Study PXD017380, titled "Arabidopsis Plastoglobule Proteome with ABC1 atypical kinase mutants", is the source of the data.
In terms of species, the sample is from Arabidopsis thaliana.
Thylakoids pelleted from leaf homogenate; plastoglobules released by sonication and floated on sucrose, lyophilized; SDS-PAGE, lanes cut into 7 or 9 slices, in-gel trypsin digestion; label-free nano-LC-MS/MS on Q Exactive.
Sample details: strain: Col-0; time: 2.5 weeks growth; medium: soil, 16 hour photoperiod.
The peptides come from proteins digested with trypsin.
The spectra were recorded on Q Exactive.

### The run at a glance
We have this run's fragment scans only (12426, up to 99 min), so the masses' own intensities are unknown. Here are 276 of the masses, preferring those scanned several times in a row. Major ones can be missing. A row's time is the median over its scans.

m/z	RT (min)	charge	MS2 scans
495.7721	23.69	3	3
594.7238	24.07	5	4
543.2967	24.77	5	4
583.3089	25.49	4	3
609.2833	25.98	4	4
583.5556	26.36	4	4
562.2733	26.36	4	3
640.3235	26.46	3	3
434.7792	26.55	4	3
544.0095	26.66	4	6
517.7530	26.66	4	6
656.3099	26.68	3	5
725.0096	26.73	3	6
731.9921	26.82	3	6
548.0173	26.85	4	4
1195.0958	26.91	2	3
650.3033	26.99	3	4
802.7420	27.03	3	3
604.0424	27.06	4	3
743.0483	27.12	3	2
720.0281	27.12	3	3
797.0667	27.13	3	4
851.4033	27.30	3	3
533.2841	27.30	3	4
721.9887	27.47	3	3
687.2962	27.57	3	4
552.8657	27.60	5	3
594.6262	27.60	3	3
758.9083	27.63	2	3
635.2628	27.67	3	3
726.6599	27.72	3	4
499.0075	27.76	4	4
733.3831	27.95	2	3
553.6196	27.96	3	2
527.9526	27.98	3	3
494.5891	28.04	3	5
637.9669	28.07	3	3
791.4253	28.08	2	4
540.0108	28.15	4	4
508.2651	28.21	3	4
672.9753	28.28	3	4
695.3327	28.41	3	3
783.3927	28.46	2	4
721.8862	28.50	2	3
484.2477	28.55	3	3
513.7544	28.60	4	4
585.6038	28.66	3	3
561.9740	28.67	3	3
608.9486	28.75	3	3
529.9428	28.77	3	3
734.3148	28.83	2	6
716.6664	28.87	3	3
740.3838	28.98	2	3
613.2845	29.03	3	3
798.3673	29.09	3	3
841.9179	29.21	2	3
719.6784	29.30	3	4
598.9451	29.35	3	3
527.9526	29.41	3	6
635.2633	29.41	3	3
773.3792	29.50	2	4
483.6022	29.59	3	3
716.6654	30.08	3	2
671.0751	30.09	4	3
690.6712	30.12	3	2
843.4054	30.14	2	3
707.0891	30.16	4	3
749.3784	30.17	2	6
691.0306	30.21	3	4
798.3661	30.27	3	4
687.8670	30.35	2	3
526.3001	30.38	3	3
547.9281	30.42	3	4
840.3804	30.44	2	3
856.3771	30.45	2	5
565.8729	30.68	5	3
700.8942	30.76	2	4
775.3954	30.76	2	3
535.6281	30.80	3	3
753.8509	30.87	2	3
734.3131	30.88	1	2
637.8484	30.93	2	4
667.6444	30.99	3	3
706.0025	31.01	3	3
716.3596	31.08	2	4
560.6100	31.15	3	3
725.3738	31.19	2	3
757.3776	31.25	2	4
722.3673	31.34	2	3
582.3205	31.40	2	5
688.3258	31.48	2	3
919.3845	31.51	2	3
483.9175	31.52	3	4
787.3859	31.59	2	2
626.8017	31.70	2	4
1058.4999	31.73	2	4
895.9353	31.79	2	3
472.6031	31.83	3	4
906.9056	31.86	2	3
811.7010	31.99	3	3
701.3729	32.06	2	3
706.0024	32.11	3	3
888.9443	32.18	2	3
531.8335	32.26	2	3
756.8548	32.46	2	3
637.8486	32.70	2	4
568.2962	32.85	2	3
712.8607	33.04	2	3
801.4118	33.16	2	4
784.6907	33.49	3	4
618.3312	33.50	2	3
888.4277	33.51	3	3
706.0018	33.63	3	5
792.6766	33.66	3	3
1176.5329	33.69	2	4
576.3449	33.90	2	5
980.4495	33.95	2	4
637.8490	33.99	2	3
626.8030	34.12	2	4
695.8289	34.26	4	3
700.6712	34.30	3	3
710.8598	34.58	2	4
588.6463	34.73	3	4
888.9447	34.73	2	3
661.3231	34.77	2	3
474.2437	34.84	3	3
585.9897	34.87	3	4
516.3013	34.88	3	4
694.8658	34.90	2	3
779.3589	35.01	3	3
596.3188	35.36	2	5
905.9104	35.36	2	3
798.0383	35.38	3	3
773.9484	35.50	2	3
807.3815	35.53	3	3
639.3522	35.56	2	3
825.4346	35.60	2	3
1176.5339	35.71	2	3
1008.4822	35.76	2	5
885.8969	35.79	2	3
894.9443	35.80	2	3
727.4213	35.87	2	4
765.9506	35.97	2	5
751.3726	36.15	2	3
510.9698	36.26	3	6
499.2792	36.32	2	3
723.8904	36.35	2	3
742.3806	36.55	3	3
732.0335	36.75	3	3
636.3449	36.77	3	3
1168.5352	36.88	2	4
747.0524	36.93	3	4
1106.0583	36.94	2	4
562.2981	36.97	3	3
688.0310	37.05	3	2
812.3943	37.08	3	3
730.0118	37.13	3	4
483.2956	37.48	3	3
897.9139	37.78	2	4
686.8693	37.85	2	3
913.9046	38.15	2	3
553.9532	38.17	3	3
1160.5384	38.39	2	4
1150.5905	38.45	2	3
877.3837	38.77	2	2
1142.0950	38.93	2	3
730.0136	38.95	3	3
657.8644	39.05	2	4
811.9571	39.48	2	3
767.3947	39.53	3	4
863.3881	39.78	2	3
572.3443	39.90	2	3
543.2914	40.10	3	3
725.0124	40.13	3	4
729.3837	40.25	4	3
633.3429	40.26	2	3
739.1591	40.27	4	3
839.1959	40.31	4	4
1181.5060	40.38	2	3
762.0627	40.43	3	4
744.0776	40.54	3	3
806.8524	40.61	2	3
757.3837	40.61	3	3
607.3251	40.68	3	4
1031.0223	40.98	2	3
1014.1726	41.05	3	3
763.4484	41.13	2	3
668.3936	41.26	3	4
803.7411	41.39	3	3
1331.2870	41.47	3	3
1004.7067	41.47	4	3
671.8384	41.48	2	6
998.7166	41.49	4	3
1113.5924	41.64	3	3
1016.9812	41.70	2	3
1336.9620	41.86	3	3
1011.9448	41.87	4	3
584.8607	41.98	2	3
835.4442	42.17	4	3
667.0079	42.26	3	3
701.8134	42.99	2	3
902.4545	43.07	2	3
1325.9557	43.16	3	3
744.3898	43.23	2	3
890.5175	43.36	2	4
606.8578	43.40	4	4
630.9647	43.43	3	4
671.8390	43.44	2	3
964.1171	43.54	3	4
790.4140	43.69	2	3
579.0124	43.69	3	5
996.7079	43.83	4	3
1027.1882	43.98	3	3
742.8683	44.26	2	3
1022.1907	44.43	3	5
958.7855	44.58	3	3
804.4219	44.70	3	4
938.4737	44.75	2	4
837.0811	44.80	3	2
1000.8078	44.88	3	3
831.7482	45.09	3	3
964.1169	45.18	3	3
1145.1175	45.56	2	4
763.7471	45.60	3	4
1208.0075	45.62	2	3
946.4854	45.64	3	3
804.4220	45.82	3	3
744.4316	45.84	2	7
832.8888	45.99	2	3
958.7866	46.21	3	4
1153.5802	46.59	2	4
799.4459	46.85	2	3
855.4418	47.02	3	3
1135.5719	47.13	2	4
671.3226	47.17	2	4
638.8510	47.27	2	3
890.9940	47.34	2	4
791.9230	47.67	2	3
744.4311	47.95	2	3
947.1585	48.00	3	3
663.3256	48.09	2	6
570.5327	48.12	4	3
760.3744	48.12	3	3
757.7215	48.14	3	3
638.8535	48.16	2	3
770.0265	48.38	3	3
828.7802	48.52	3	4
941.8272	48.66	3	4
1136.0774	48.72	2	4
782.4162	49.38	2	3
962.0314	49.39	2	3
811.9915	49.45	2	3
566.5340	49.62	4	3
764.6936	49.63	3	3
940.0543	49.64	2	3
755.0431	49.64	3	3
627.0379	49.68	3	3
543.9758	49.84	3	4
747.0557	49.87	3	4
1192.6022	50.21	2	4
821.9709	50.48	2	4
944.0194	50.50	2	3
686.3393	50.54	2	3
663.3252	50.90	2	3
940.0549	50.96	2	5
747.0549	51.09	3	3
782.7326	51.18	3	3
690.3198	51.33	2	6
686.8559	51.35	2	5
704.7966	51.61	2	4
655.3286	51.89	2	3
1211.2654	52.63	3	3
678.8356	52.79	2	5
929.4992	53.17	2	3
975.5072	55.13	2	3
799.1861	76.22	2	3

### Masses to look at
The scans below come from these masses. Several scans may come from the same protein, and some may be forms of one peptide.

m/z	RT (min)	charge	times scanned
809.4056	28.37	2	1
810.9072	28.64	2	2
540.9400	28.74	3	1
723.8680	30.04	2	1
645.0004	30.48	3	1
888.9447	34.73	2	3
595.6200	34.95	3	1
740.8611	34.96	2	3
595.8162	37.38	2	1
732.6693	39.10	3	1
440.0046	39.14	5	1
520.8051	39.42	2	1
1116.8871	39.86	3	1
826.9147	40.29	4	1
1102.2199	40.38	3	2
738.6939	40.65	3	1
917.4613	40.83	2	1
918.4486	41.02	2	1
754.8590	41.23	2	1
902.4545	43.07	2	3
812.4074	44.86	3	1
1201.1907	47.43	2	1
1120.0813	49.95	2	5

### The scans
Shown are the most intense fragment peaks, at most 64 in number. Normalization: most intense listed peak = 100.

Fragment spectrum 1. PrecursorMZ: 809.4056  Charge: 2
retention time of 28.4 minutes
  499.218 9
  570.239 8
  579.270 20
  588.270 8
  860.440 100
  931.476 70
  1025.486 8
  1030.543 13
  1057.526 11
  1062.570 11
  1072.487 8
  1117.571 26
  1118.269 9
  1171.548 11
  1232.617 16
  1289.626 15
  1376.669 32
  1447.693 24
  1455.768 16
Fragment assignments:
579.270  y5+
860.440  y8+
931.476  y9+
1030.543  y10+
1117.571  y11+
1232.617  y12+
1289.626  y13+
1376.669  y14+
1447.693  y15+
588.270  b7+
Candidates: {"AVASGDSVAPAISEESK": "very strong"}
From: Uncharacterized oxidoreductase At1g06690, chloroplastic (At1g06690, Q94A68)

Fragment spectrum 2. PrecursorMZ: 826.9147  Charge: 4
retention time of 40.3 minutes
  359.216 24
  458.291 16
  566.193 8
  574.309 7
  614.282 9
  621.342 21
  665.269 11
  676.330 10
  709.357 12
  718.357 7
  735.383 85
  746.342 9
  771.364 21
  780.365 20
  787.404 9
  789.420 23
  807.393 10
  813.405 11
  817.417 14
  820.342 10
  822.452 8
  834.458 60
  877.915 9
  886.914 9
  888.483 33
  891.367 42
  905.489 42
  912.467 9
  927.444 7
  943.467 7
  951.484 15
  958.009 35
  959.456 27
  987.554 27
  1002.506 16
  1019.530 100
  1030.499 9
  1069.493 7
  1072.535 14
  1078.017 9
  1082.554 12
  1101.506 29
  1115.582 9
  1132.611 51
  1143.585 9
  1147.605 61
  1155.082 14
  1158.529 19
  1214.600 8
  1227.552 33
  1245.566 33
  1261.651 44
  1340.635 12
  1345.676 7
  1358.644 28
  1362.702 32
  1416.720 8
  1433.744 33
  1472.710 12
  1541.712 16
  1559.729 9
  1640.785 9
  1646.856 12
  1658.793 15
Fragment assignments:
621.342  y5+
735.383  y6+
834.458  y7+
905.489  y8+
1019.530  y9+
1132.611  y10+
1261.651  y11+
1362.702  y12+
1433.744  y13+
1646.856  y16+
820.342  b7+
891.367  b8+
1101.506  b10+
1158.529  b11+
1245.566  b12+
1358.644  b13+
1472.710  b14+
1559.729  b15+
780.365  b15++
1658.793  b16+
886.914  b18++
718.357  y6-NH3+
817.417  y7-NH3+
1002.506  y9-NH3+
1115.582  y10-NH3+
1345.676  y12-NH3+
1416.720  y13-NH3+
665.269  b6-H2O+
1227.552  b12-H2O+
614.282  b12-H2O++
1340.635  b13-H2O+
1541.712  b15-H2O+
771.364  b15-H2O++
1640.785  b16-H2O+
877.915  b18-H2O++
927.444  b19-H2O++
1078.017  b22-H2O++
Candidates: {"SAEYMTHAPLGSLNSVGGVATEINAVNYVSPR": "very strong"}
From: Photosystem II CP43 reaction center protein (psbC, P56778)

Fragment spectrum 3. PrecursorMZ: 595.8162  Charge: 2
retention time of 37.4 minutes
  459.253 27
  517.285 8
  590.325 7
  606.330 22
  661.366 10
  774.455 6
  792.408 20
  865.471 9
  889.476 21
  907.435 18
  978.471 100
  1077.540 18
Fragment assignments:
459.253  y5+
606.330  y6+
792.408  y7+
907.435  y8+
978.471  y9+
1077.540  y10+
Candidates: {"IVADWFGPASK": "very strong"}
From: Monogalactosyldiacylglycerol synthase 1, chloroplastic (MGD1, O81770)

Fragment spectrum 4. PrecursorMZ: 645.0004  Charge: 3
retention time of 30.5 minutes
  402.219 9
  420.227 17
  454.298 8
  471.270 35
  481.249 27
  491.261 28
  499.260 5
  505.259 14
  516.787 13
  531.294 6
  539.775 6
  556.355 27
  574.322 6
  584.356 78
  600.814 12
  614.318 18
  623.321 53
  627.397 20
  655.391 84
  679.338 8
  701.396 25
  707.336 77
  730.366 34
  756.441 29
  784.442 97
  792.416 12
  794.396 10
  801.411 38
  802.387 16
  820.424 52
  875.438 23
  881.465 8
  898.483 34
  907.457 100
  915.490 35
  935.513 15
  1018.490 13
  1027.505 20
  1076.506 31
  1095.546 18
Fragment assignments:
420.227  y3+
491.261  y4+
707.336  y6+
820.424  y7+
907.457  y8+
471.270  b5+
584.356  b6+
655.391  b7+
784.442  b8+
898.483  b9+
402.219  y3-H2O+
1018.490  y9-NH3+
505.259  b10-NH3++
1095.546  b11-H2O+
627.397  a7+
756.441  a8+
Candidates: {"RVSAGLAENQSLSEAWSK": "very strong"}
From: a variant or close relative of Photosystem II CP47 reaction center protein (psbB, P56777)

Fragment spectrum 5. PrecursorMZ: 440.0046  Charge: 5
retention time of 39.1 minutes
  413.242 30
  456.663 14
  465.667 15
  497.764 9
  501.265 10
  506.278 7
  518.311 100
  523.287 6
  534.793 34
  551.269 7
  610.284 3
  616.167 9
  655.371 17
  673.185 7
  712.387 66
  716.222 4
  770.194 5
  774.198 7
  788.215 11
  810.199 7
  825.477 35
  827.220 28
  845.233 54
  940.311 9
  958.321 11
Fragment assignments:
518.311  y4+
655.371  y5+
712.387  y6+
825.477  y7+
413.242  y7++
506.278  y8++
534.793  y9++
616.167  b6+
673.185  b7+
788.215  b8+
845.233  b9+
958.321  b10+
497.764  y8-NH3++
827.220  b9-H2O+
940.311  b10-H2O+
Candidates: {"AGSM[Oxidation]DNGDGIAVGWLGHPVFR and an aluminium ion in place of three protons (+23.958 Da), position not fixed by the fragments": "strong"}
From: Photosystem II CP47 reaction center protein (psbB, P56777)

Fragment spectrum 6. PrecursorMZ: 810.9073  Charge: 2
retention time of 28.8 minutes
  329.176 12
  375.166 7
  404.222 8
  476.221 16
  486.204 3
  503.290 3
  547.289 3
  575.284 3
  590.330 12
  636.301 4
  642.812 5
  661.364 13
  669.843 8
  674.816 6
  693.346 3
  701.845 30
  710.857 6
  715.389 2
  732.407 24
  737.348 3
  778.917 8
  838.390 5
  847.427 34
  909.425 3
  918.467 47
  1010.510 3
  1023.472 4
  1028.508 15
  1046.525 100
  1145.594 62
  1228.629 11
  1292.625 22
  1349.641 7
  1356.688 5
Fragment assignments:
404.222  y4+
503.290  y5+
590.330  y6+
661.364  y7+
732.407  y8+
847.427  y9+
918.467  y10+
1046.525  y11+
1145.594  y12+
1292.625  y13+
710.857  y14++
329.176  b3+
476.221  b4+
575.284  b5+
1028.508  y11-H2O+
1228.629  y13-CH4SO+
1356.688  y14-CH4SO+
701.845  y14-H2O++
547.289  a5+
Candidates: {"TVQM[Oxidation]VQADAASVGATR": "very strong"}
From: Cell division protein FtsZ homolog 2-1, chloroplastic (FTSZ2-1, O82533)

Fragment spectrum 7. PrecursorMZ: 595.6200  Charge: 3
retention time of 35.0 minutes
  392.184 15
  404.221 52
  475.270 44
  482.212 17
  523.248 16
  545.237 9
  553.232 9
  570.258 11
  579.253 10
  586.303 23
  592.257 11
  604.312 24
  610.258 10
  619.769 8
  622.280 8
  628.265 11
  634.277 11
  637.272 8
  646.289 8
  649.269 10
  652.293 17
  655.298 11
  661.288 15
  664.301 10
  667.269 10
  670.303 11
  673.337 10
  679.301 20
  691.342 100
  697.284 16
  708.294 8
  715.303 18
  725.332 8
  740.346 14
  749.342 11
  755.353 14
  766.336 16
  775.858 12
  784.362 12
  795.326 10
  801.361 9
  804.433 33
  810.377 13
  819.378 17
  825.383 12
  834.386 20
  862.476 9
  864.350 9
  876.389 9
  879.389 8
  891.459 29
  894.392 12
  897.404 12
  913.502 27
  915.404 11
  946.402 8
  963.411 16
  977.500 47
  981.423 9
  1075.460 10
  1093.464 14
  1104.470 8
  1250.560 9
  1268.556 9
Fragment assignments:
475.270  y4+
604.312  y5+
691.342  y6+
804.433  y7+
891.459  y8+
679.301  y12++
652.293  b7+
766.336  b8+
894.392  b9+
981.423  b10+
586.303  y5-H2O+
673.337  y6-H2O+
1268.556  y11-H2O+
670.303  y12-H2O++
755.353  y14-H2O++
834.386  y16-H2O++
634.277  b7-H2O+
876.389  b9-H2O+
963.411  b10-H2O+
Candidates: {"VSAGLAENQSLSEAWAK plus an aluminium ion in place of three protons (+23.958 Da), site not determined": "strong"}
From: Photosystem II CP47 reaction center protein (psbB, P56777)

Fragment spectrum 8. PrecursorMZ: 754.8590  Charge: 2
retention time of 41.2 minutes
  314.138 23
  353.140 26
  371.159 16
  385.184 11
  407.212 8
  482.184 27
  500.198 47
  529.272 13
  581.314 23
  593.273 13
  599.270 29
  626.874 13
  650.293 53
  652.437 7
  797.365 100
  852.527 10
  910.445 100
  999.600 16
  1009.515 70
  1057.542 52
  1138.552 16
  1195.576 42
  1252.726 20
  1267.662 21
Fragment assignments:
407.212  y3+
593.273  y5+
650.293  y6+
797.365  y7+
910.445  y8+
1009.515  y9+
1138.552  y10+
1195.576  y11+
314.138  b3+
371.159  b4+
500.198  b5+
599.270  b6+
353.140  b4-H2O+
482.184  b5-H2O+
Candidates: {"[Formyl]-SPTGEVIFGGETMR": "strong"}
From: Photosystem II CP43 reaction center protein (psbC, P56778)

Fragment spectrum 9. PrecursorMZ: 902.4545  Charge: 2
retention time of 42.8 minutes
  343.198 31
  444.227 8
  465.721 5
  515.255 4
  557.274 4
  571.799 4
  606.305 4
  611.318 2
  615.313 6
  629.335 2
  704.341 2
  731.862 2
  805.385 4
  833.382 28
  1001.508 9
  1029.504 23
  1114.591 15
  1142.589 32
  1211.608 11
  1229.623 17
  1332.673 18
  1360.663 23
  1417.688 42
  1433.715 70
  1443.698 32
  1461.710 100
Fragment assignments:
343.198  y3+
557.274  b5+
704.341  b6+
833.382  b7+
465.721  b8++
1029.504  b9+
515.255  b9++
1142.589  b10+
571.799  b10++
1229.623  b11+
615.313  b11++
1360.663  b12+
1461.710  b13+
1211.608  b11-H2O+
606.305  b11-H2O++
1443.698  b13-H2O+
805.385  a7+
1001.508  a9+
1114.591  a10+
1332.673  a12+
1433.715  a13+
629.335  internal-PVLSMT
Candidates: {"GIDRDFEPVLSMTPLN": "very strong"}
From: Photosystem II CP43 reaction center protein (psbC, P56778)

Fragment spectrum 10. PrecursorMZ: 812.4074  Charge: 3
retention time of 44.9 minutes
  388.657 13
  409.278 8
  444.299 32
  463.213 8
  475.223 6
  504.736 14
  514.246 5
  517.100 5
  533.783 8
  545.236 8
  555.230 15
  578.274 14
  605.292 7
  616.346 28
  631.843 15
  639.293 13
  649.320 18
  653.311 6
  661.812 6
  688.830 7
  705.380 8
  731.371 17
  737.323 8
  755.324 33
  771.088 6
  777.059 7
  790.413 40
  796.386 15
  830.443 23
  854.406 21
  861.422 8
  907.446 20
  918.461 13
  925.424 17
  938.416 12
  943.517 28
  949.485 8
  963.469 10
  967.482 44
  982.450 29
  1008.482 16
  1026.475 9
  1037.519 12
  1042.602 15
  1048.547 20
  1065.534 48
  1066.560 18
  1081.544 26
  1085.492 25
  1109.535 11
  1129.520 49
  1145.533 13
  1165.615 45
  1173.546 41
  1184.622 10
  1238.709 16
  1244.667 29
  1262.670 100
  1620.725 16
Fragment assignments:
444.299  y4+
616.346  y6+
755.324  y7+
854.406  y8+
967.482  y9+
1066.560  y10+
533.783  y10++
1165.615  y11+
1262.670  y12+
631.843  y12++
705.380  y13++
649.320  b5+
796.386  b6+
925.424  b7+
463.213  b7++
1026.475  b8+
1173.546  b9+
737.323  y7-H2O+
949.485  y9-H2O+
1048.547  y10-H2O+
1244.667  y12-H2O+
1008.482  b8-H2O+
504.736  b8-H2O++
578.274  b9-H2O++
475.223  internal-ETFP
Candidates: {"RM[Oxidation]PTFFETFPVVLVDGDGIVR plus an aluminium ion in place of three protons (+23.958 Da), site not determined": "moderate", "RMP[Oxidation]TFFETFPVVLVDGDGIVR with an aluminium ion in place of three protons (+23.958 Da); the site is not settled": "very weak"}
From: Photosystem II CP47 reaction center protein (psbB, P56777)

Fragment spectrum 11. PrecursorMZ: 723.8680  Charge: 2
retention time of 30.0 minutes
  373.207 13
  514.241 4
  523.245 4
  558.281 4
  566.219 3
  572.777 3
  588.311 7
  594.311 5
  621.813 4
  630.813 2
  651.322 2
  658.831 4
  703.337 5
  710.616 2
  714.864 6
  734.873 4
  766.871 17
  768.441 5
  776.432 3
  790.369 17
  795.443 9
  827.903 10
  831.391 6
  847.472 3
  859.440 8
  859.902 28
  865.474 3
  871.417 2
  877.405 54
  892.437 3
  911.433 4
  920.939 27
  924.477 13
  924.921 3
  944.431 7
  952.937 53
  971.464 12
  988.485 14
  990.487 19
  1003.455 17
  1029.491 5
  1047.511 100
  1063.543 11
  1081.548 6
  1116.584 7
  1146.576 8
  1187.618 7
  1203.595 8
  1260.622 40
Fragment assignments:
588.311  y5+
703.337  y6+
790.369  y7+
877.405  y8+
990.487  y9+
1047.511  y10+
1146.576  y11+
1203.595  y12+
1260.622  y13+
630.813  y13++
1029.491  y10-H2O+
621.813  y13-H2O++
714.864  prec-H2O++
Candidates: {"SVGGVGLSSDENGIR": "very strong"}
From: Monogalactosyldiacylglycerol synthase 1, chloroplastic (MGD1, O81770)

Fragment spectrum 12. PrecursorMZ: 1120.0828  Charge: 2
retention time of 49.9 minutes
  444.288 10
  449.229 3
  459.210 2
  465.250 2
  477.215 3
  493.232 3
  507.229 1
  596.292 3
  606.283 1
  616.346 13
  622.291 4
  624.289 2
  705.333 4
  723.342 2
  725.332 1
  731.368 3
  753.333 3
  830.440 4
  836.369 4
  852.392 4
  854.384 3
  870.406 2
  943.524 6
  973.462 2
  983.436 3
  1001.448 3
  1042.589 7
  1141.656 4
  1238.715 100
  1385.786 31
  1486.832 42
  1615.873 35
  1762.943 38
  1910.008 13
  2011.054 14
Fragment assignments:
444.288  y4+
616.346  y6+
731.368  y7+
830.440  y8+
943.524  y9+
1042.589  y10+
1141.656  y11+
1238.715  y12+
1385.786  y13+
1486.832  y14+
1615.873  y15+
1762.943  y16+
1910.008  y17+
2011.054  y18+
477.215  b4+
624.289  b5+
753.333  b6+
854.384  b7+
1001.448  b8+
459.210  b4-H2O+
606.283  b5-H2O+
836.369  b7-H2O+
983.436  b8-H2O+
596.292  a5+
725.332  a6+
622.291  internal-PTFFE
723.342  internal-PTFFET
Candidates: {"MPTFFETFPVVLVDGDGIVR": "very strong"}
From: Photosystem II CP47 reaction center protein (psbB, P56777)

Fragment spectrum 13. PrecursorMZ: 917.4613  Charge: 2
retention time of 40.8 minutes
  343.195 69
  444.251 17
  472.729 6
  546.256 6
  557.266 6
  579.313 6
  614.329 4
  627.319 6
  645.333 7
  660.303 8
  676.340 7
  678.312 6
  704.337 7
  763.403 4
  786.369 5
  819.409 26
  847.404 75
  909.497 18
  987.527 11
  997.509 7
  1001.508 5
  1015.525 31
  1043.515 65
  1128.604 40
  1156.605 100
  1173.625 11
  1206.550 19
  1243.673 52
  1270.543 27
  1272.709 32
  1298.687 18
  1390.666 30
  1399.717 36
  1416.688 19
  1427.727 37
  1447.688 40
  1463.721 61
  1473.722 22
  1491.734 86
Relative to scan 9, the neutral mass is about 30.01 Da heavier. Shared peaks include that scan's b5+, b6+ and y3+. Shifted by that mass: scan 9's b12+ to 1390.666, b13+ to 1491.734.
Fragment assignments:
343.195  y3+
444.251  y4+
678.312  y6+
987.527  y9+
557.266  b5+
704.337  b6+
847.404  b7+
472.729  b8++
1043.515  b9+
1156.605  b10+
1390.666  b12+
1491.734  b13+
660.303  y6-H2O+
1427.727  b13-CH4SO+
1473.722  b13-H2O+
786.369  b14-NH3++
676.340  a6+
1015.525  a9+
1128.604  a10+
1463.721  a13+
645.333  internal-PVLSM[Oxidation]T
Candidates: {"GIDRDFE[Methyl]PVLSM[Oxidation]TPLN": "moderate"}
From: Photosystem II CP43 reaction center protein (psbC, P56778), if the peptide is right

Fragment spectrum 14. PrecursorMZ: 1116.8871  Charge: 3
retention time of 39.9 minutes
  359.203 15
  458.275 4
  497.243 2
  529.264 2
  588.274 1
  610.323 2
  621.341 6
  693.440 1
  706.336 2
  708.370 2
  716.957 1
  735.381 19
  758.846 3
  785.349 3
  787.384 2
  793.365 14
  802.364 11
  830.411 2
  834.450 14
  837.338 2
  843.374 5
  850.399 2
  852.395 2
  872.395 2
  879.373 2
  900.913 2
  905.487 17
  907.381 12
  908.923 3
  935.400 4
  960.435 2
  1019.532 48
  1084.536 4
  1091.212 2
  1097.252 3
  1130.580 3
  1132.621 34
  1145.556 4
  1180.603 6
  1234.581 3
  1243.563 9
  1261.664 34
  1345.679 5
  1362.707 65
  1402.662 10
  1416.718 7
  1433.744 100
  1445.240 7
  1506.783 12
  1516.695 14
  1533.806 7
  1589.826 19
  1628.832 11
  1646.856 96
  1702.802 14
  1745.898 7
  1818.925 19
Against scan 2, this peptide measures about 44.01 Da heavier. Recurring here: scan 2's y7+, y8+, y9+, y10+, y11+, y12+, y13+ and y16+. Shifted by that mass, divided by the ion's charge: scan 2's b14+ to 1516.695, b15++ to 802.364, b16+ to 1702.802, b18++ to 908.923.
Fragment assignments:
359.203  y3+
458.275  y4+
621.341  y5+
735.381  y6+
834.450  y7+
905.487  y8+
1019.532  y9+
1132.621  y10+
1261.664  y11+
1362.707  y12+
1433.744  y13+
1589.826  y15+
1646.856  y16+
1745.898  y17+
1516.695  b14+
758.846  b14++
802.364  b15++
1702.802  b16+
908.923  b18++
1345.679  y12-NH3+
1416.718  y13-NH3+
708.370  y13-H2O++
1628.832  y16-H2O+
793.365  b15-H2O++
843.374  b16-NH3++
610.323  internal-PLGS[Formyl]LN
Candidates: {"SAEYM[Oxidation]THAPLGS[Formyl]LNSVGGVATEINAVNYVSPR": "weak", "SAEYM[Oxidation]THAPLGSLNS[Formyl]VGGVATEINAVNYVSPR": "very weak"}
From: Photosystem II CP43 reaction center protein (psbC, P56778), if the peptide is right

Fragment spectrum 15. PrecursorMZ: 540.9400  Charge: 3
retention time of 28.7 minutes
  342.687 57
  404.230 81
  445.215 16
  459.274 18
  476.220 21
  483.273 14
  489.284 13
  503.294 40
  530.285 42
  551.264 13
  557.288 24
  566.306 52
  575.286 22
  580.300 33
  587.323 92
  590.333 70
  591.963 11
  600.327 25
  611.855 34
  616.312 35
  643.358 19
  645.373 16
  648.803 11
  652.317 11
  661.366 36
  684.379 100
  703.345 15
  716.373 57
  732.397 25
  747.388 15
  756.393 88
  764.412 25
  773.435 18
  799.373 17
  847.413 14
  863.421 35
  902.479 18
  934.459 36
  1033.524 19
Same neutral mass as scan 6, at another charge and at about the same time. The peaks in common include that scan's b4+, b5+, y4+, y5+, y6+, y7+, y8+ and y9+.
Fragment assignments:
404.230  y4+
503.294  y5+
590.333  y6+
661.366  y7+
732.397  y8+
847.413  y9+
476.220  b4+
575.286  b5+
703.345  b6+
643.358  y7-H2O+
Candidates: {"TVQM[Oxidation]VQADAASVGATR": "very strong"}
From: Cell division protein FtsZ homolog 2-1, chloroplastic (FTSZ2-1, O82533)

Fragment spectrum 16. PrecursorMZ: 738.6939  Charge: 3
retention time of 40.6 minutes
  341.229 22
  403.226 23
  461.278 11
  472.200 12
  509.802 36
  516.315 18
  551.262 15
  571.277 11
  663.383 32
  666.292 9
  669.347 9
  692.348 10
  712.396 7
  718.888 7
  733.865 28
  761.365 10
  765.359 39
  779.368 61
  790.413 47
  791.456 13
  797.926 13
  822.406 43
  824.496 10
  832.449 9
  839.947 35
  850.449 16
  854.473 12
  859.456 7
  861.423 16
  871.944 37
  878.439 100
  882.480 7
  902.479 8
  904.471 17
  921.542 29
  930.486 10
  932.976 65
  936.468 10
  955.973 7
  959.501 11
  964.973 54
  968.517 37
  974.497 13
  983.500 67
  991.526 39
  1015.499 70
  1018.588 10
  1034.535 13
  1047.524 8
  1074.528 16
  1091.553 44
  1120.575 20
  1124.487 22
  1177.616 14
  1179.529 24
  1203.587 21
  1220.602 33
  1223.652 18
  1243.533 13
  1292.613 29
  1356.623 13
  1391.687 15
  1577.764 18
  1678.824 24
Fragment assignments:
403.226  y3+
822.406  y13++
871.944  y14++
936.468  y15++
964.973  y16++
1015.499  y17++
472.200  b5+
571.277  b6+
1074.528  b11+
790.413  y13-CH4SO++
839.947  y14-CH4SO++
904.471  y15-CH4SO++
932.976  y16-CH4SO++
955.973  y16-H2O++
983.500  y17-CH4SO++
Candidates: {"SPTGEVIFGGETM[Oxidation]RFWDLR": "strong"}
From: Photosystem II CP43 reaction center protein (psbC, P56778)
Likely co-fragmented peptide: LGEHNIDVLEGNEQFINAAK (3+, m/z 737.71): y5+ 516.315, b5+ 551.262, y6+ 663.383, b7+ 779.368, b8+ 878.439, b9+ 991.526, y9+ 1034.535, y10+ 1091.553, b10+ 1120.575, y11+ 1220.602

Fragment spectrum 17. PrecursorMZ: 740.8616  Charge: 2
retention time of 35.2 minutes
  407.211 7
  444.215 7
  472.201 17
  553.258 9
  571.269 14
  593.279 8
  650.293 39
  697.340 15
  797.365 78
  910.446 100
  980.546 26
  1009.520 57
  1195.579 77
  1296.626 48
Compared with scan 8, the neutral mass is about 27.99 Da lighter. Recurring here: scan 8's y3+, y5+, y6+, y7+, y8+, y9+ and y11+. Moved by the same mass: scan 8's b5+ to 472.201, b6+ to 571.269.
Fragment assignments:
407.211  y3+
593.279  y5+
650.293  y6+
797.365  y7+
910.446  y8+
1009.520  y9+
1195.579  y11+
1296.626  y12+
697.340  y13++
472.201  b5+
571.269  b6+
553.258  b6-H2O+
Candidates: {"SPTGEVIFGGETMR": "very strong"}
From: Photosystem II CP43 reaction center protein (psbC, P56778)

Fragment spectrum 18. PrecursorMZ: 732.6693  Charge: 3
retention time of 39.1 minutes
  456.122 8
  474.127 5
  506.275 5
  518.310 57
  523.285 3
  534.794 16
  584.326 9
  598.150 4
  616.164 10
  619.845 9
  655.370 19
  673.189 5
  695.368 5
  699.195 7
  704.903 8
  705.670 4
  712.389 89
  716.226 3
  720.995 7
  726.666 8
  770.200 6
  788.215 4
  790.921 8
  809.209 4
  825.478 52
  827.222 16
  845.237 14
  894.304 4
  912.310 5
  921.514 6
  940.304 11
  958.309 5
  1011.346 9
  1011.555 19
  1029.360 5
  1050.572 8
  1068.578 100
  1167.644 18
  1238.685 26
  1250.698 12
The same neutral mass as scan 5, in a different charge state and at about the same time. Shared peaks include scan 5's b9+, b10+, y4+, y5+, y6+, y7+, y8++ and y9++.
Fragment assignments:
518.310  y4+
655.370  y5+
712.389  y6+
825.478  y7+
1011.555  y8+
506.275  y8++
1068.578  y9+
534.794  y9++
1167.644  y10+
584.326  y10++
1238.685  y11+
619.845  y11++
704.903  y13++
790.921  y15++
616.164  b6+
673.189  b7+
788.215  b8+
845.237  b9+
958.309  b10+
1029.360  b11+
695.368  y6-NH3+
598.150  b6-H2O+
770.200  b8-H2O+
827.222  b9-H2O+
940.304  b10-H2O+
1011.346  b11-H2O+
726.666  prec-H2O+++
Candidates: {"AGSM[Oxidation]DNGDGIAVGWLGHPVFR with an aluminium ion in place of three protons (+23.958 Da); the site is not settled": "strong"}
From: Photosystem II CP47 reaction center protein (psbB, P56777)

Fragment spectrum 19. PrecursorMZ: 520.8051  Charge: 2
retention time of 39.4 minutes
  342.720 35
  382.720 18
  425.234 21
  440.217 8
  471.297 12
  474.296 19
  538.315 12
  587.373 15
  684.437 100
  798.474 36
Fragment assignments:
474.296  y4+
587.373  y5+
684.437  y6+
342.720  y6++
798.474  y7+
440.217  internal-NPLD
Candidates: {"ELNPLDVLK": "very strong"}
From: Indole-3-glycerol phosphate synthase, chloroplastic (IGPS, P49572)

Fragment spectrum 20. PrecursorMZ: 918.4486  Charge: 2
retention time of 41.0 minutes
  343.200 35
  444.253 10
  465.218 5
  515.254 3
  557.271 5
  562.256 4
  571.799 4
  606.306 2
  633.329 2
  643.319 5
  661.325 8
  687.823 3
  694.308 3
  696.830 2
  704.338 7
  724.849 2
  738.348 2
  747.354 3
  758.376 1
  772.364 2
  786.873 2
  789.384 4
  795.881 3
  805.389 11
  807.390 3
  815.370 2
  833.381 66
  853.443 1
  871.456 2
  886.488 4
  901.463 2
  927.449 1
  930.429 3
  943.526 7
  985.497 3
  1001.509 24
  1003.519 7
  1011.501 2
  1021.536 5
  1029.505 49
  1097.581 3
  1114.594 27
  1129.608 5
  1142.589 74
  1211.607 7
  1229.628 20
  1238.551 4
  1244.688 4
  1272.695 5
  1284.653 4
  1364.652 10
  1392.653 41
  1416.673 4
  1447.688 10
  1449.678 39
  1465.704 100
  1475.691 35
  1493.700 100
Compared with scan 9, the neutral mass is about 31.99 Da heavier. The peaks in common include that scan's b6+, b7+, b9+, b9++, b10+, b10++, b11+ and y3+. Shifted by that mass: that scan's b12+ to 1392.653, b13+ to 1493.700.
Fragment assignments:
343.200  y3+
444.253  y4+
694.308  y6+
807.390  y7+
1003.519  y9+
557.271  b5+
704.338  b6+
833.381  b7+
930.429  b8+
1029.505  b9+
515.254  b9++
1142.589  b10+
571.799  b10++
1229.628  b11+
1392.653  b12+
696.830  b12++
1493.700  b13+
747.354  b13++
795.881  b14++
789.384  y7-H2O+
985.497  y9-H2O+
815.370  b7-H2O+
1011.501  b9-H2O+
1211.607  b11-H2O+
606.306  b11-H2O++
687.823  b12-H2O++
1475.691  b13-H2O+
738.348  b13-H2O++
786.873  b14-H2O++
805.389  a7+
1001.509  a9+
1114.594  a10+
1364.652  a12+
1465.704  a13+
661.325  internal-PVLSM[Dioxidation]T
Candidates: {"GIDRDFEPVLSM[Dioxidation]TPLN": "strong"}
From: Photosystem II CP43 reaction center protein (psbC, P56778)

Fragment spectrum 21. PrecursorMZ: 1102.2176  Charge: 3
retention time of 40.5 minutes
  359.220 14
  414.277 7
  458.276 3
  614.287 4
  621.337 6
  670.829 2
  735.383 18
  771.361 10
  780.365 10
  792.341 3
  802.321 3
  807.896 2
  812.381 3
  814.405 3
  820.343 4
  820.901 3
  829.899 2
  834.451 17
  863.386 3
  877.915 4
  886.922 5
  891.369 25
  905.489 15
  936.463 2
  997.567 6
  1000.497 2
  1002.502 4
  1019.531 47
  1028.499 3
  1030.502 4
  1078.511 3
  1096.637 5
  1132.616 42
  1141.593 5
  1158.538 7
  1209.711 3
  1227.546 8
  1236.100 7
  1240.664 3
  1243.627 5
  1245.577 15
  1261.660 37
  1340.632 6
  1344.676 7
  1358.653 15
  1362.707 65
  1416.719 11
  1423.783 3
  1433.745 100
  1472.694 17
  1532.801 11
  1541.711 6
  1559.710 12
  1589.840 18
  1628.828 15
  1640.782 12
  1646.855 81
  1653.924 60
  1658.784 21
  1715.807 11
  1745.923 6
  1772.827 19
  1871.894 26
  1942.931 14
Same neutral mass as scan 2, at another charge and at about the same time. Recurring here: scan 2's y7+, y8+, y9+, y10+, y11+, y12+, y13+ and y16+.
Fragment assignments:
458.276  y4+
621.337  y5+
735.383  y6+
834.451  y7+
905.489  y8+
1019.531  y9+
1132.616  y10+
1261.660  y11+
1362.707  y12+
1433.745  y13+
1532.801  y14+
1589.840  y15+
1646.855  y16+
1745.923  y17+
820.343  b7+
891.369  b8+
1158.538  b11+
1245.577  b12+
1358.653  b13+
1472.694  b14+
1559.710  b15+
780.365  b15++
1658.784  b16+
829.899  b16++
1715.807  b17+
1772.827  b18+
886.922  b18++
1871.894  b19+
936.463  b19++
1942.931  b20+
1236.100  b25++
1002.502  y9-NH3+
1344.676  y12-H2O+
1416.719  y13-NH3+
1628.828  y16-H2O+
802.321  b7-H2O+
1227.546  b12-H2O+
614.287  b12-H2O++
1340.632  b13-H2O+
670.829  b13-H2O++
1541.711  b15-H2O+
771.361  b15-H2O++
1640.782  b16-H2O+
820.901  b16-H2O++
877.915  b18-H2O++
1078.511  b22-NH3++
792.341  a7+
Candidates: {"SAEYMTHAPLGSLNSVGGVATEINAVNYVSPR": "very strong"}
From: Photosystem II CP43 reaction center protein (psbC, P56778)

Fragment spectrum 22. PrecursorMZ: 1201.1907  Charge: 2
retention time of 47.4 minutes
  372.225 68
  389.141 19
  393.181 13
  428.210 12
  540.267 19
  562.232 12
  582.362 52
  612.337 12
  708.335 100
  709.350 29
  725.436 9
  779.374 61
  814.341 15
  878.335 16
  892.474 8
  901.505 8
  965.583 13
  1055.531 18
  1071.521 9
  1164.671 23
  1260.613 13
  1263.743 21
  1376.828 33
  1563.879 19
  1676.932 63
Fragment assignments:
372.225  y4+
582.362  y6+
965.583  y10+
1164.671  y12+
1263.743  y13+
1376.828  y14+
1676.932  y16+
428.210  b4+
612.337  b6+
Candidates: {"TPTQIALNWLVAQGNVIPIPGAK": "strong"}
From: Uncharacterized oxidoreductase At1g06690, chloroplastic (At1g06690, Q94A68)

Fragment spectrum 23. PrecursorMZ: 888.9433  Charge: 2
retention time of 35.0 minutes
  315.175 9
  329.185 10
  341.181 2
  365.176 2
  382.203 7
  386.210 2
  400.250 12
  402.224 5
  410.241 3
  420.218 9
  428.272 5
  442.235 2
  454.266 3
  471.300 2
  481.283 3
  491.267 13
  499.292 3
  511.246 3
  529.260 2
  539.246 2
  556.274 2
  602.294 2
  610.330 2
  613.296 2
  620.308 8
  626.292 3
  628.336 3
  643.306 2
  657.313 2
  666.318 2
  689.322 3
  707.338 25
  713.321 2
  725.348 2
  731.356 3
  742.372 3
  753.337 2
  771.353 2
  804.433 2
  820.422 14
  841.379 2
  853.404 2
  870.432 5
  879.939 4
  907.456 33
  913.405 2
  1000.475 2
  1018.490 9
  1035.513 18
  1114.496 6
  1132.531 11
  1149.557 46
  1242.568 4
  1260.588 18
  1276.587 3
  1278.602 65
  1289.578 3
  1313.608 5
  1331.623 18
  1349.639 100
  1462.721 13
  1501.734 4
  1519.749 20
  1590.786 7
Relative to scan 4, the neutral mass is about 156.11 Da lighter. The peaks in common include scan 4's y4+, y6+, y7+ and y8+. Moved by the same mass: scan 4's b7+ to 499.292 (b6+ here), b8+ to 628.336 (b7+ here), b9+ to 742.372 (b8+ here).
Fragment assignments:
491.267  y4+
620.308  y5+
707.338  y6+
820.422  y7+
907.456  y8+
1035.513  y9+
1149.557  y10+
1278.602  y11+
1349.639  y12+
1462.721  y13+
1519.749  y14+
1590.786  y15+
499.292  b6+
628.336  b7+
742.372  b8+
870.432  b9+
602.294  y5-H2O+
689.322  y6-H2O+
1018.490  y9-NH3+
1132.531  y10-NH3+
1260.588  y11-H2O+
1331.623  y12-H2O+
666.318  y12-H2O++
1501.734  y14-H2O+
410.241  b5-H2O+
481.283  b6-H2O+
610.330  b7-H2O+
725.348  b8-NH3+
853.404  b9-NH3+
879.939  prec-H2O++
329.185  internal-QSL
Candidates: {"VSAGLAENQSLSEAWSK": "very strong"}
From: a variant or close relative of Photosystem II CP47 reaction center protein (psbB, P56777)

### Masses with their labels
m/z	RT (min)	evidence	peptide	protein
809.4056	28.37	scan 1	AVASGDSVAPAISEESK	At1g06690
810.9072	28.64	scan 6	TVQM[Oxidation]VQADAASVGATR	FTSZ2-1
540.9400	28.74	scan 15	TVQM[Oxidation]VQADAASVGATR	FTSZ2-1
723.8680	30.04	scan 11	SVGGVGLSSDENGIR	MGD1
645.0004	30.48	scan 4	RVSAGLAENQSLSEAWSK	a variant or close relative of psbB
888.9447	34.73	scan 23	VSAGLAENQSLSEAWSK	a variant or close relative of psbB
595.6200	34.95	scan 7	VSAGLAENQSLSEAWAK + an aluminium ion in place of three protons (+23.958 Da) (site open)	psbB
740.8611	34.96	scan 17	SPTGEVIFGGETMR	psbC
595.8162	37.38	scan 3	IVADWFGPASK	MGD1
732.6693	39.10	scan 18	AGSM[Oxidation]DNGDGIAVGWLGHPVFR with an aluminium ion in place of three protons (+23.958 Da) (unlocalised)	psbB
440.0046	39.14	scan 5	AGSM[Oxidation]DNGDGIAVGWLGHPVFR with an aluminium ion in place of three protons (+23.958 Da); the site is not settled	psbB
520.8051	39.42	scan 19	ELNPLDVLK	IGPS
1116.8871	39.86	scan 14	SAEYM[Oxidation]THAPLGS[Formyl]LNSVGGVATEINAVNYVSPR (uncertain)	psbC, if the peptide is right
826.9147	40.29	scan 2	SAEYMTHAPLGSLNSVGGVATEINAVNYVSPR	psbC
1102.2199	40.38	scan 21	SAEYMTHAPLGSLNSVGGVATEINAVNYVSPR	psbC
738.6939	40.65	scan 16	SPTGEVIFGGETM[Oxidation]RFWDLR	psbC
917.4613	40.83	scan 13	GIDRDFE[Methyl]PVLSM[Oxidation]TPLN (uncertain)	psbC, if the peptide is right
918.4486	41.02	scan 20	GIDRDFEPVLSM[Dioxidation]TPLN	psbC
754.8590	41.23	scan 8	[Formyl]-SPTGEVIFGGETMR	psbC
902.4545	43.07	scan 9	GIDRDFEPVLSMTPLN	psbC
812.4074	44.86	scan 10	RM[Oxidation]PTFFETFPVVLVDGDGIVR with an aluminium ion in place of three protons (+23.958 Da) (unlocalised) (site uncertain)	psbB
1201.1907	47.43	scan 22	TPTQIALNWLVAQGNVIPIPGAK	At1g06690
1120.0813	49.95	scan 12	MPTFFETFPVVLVDGDGIVR	psbB

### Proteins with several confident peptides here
- Scans 1 and 22: 2 peptides of Uncharacterized oxidoreductase At1g06690, chloroplastic (At1g06690, Q94A68). These scans cover residues 32-48 and 313-335 of its 377 residues.
- Scans 2, 8, 9, 16, 17, 20 and 21: 4 peptides of Photosystem II CP43 reaction center protein (psbC, P56778). These scans cover residues 344-362, 392-423 and 458-473 of its 473 residues. Scans 13 and 14 may belong here too.
- Scans 3 and 11: 2 peptides of Monogalactosyldiacylglycerol synthase 1, chloroplastic (MGD1, O81770). These scans cover residues 104-118 and 481-491 of its 533 residues.
- Scans 4, 5, 7, 10, 12, 18 and 23: 6 peptides of Photosystem II CP47 reaction center protein (psbB, P56777) or of its close relatives.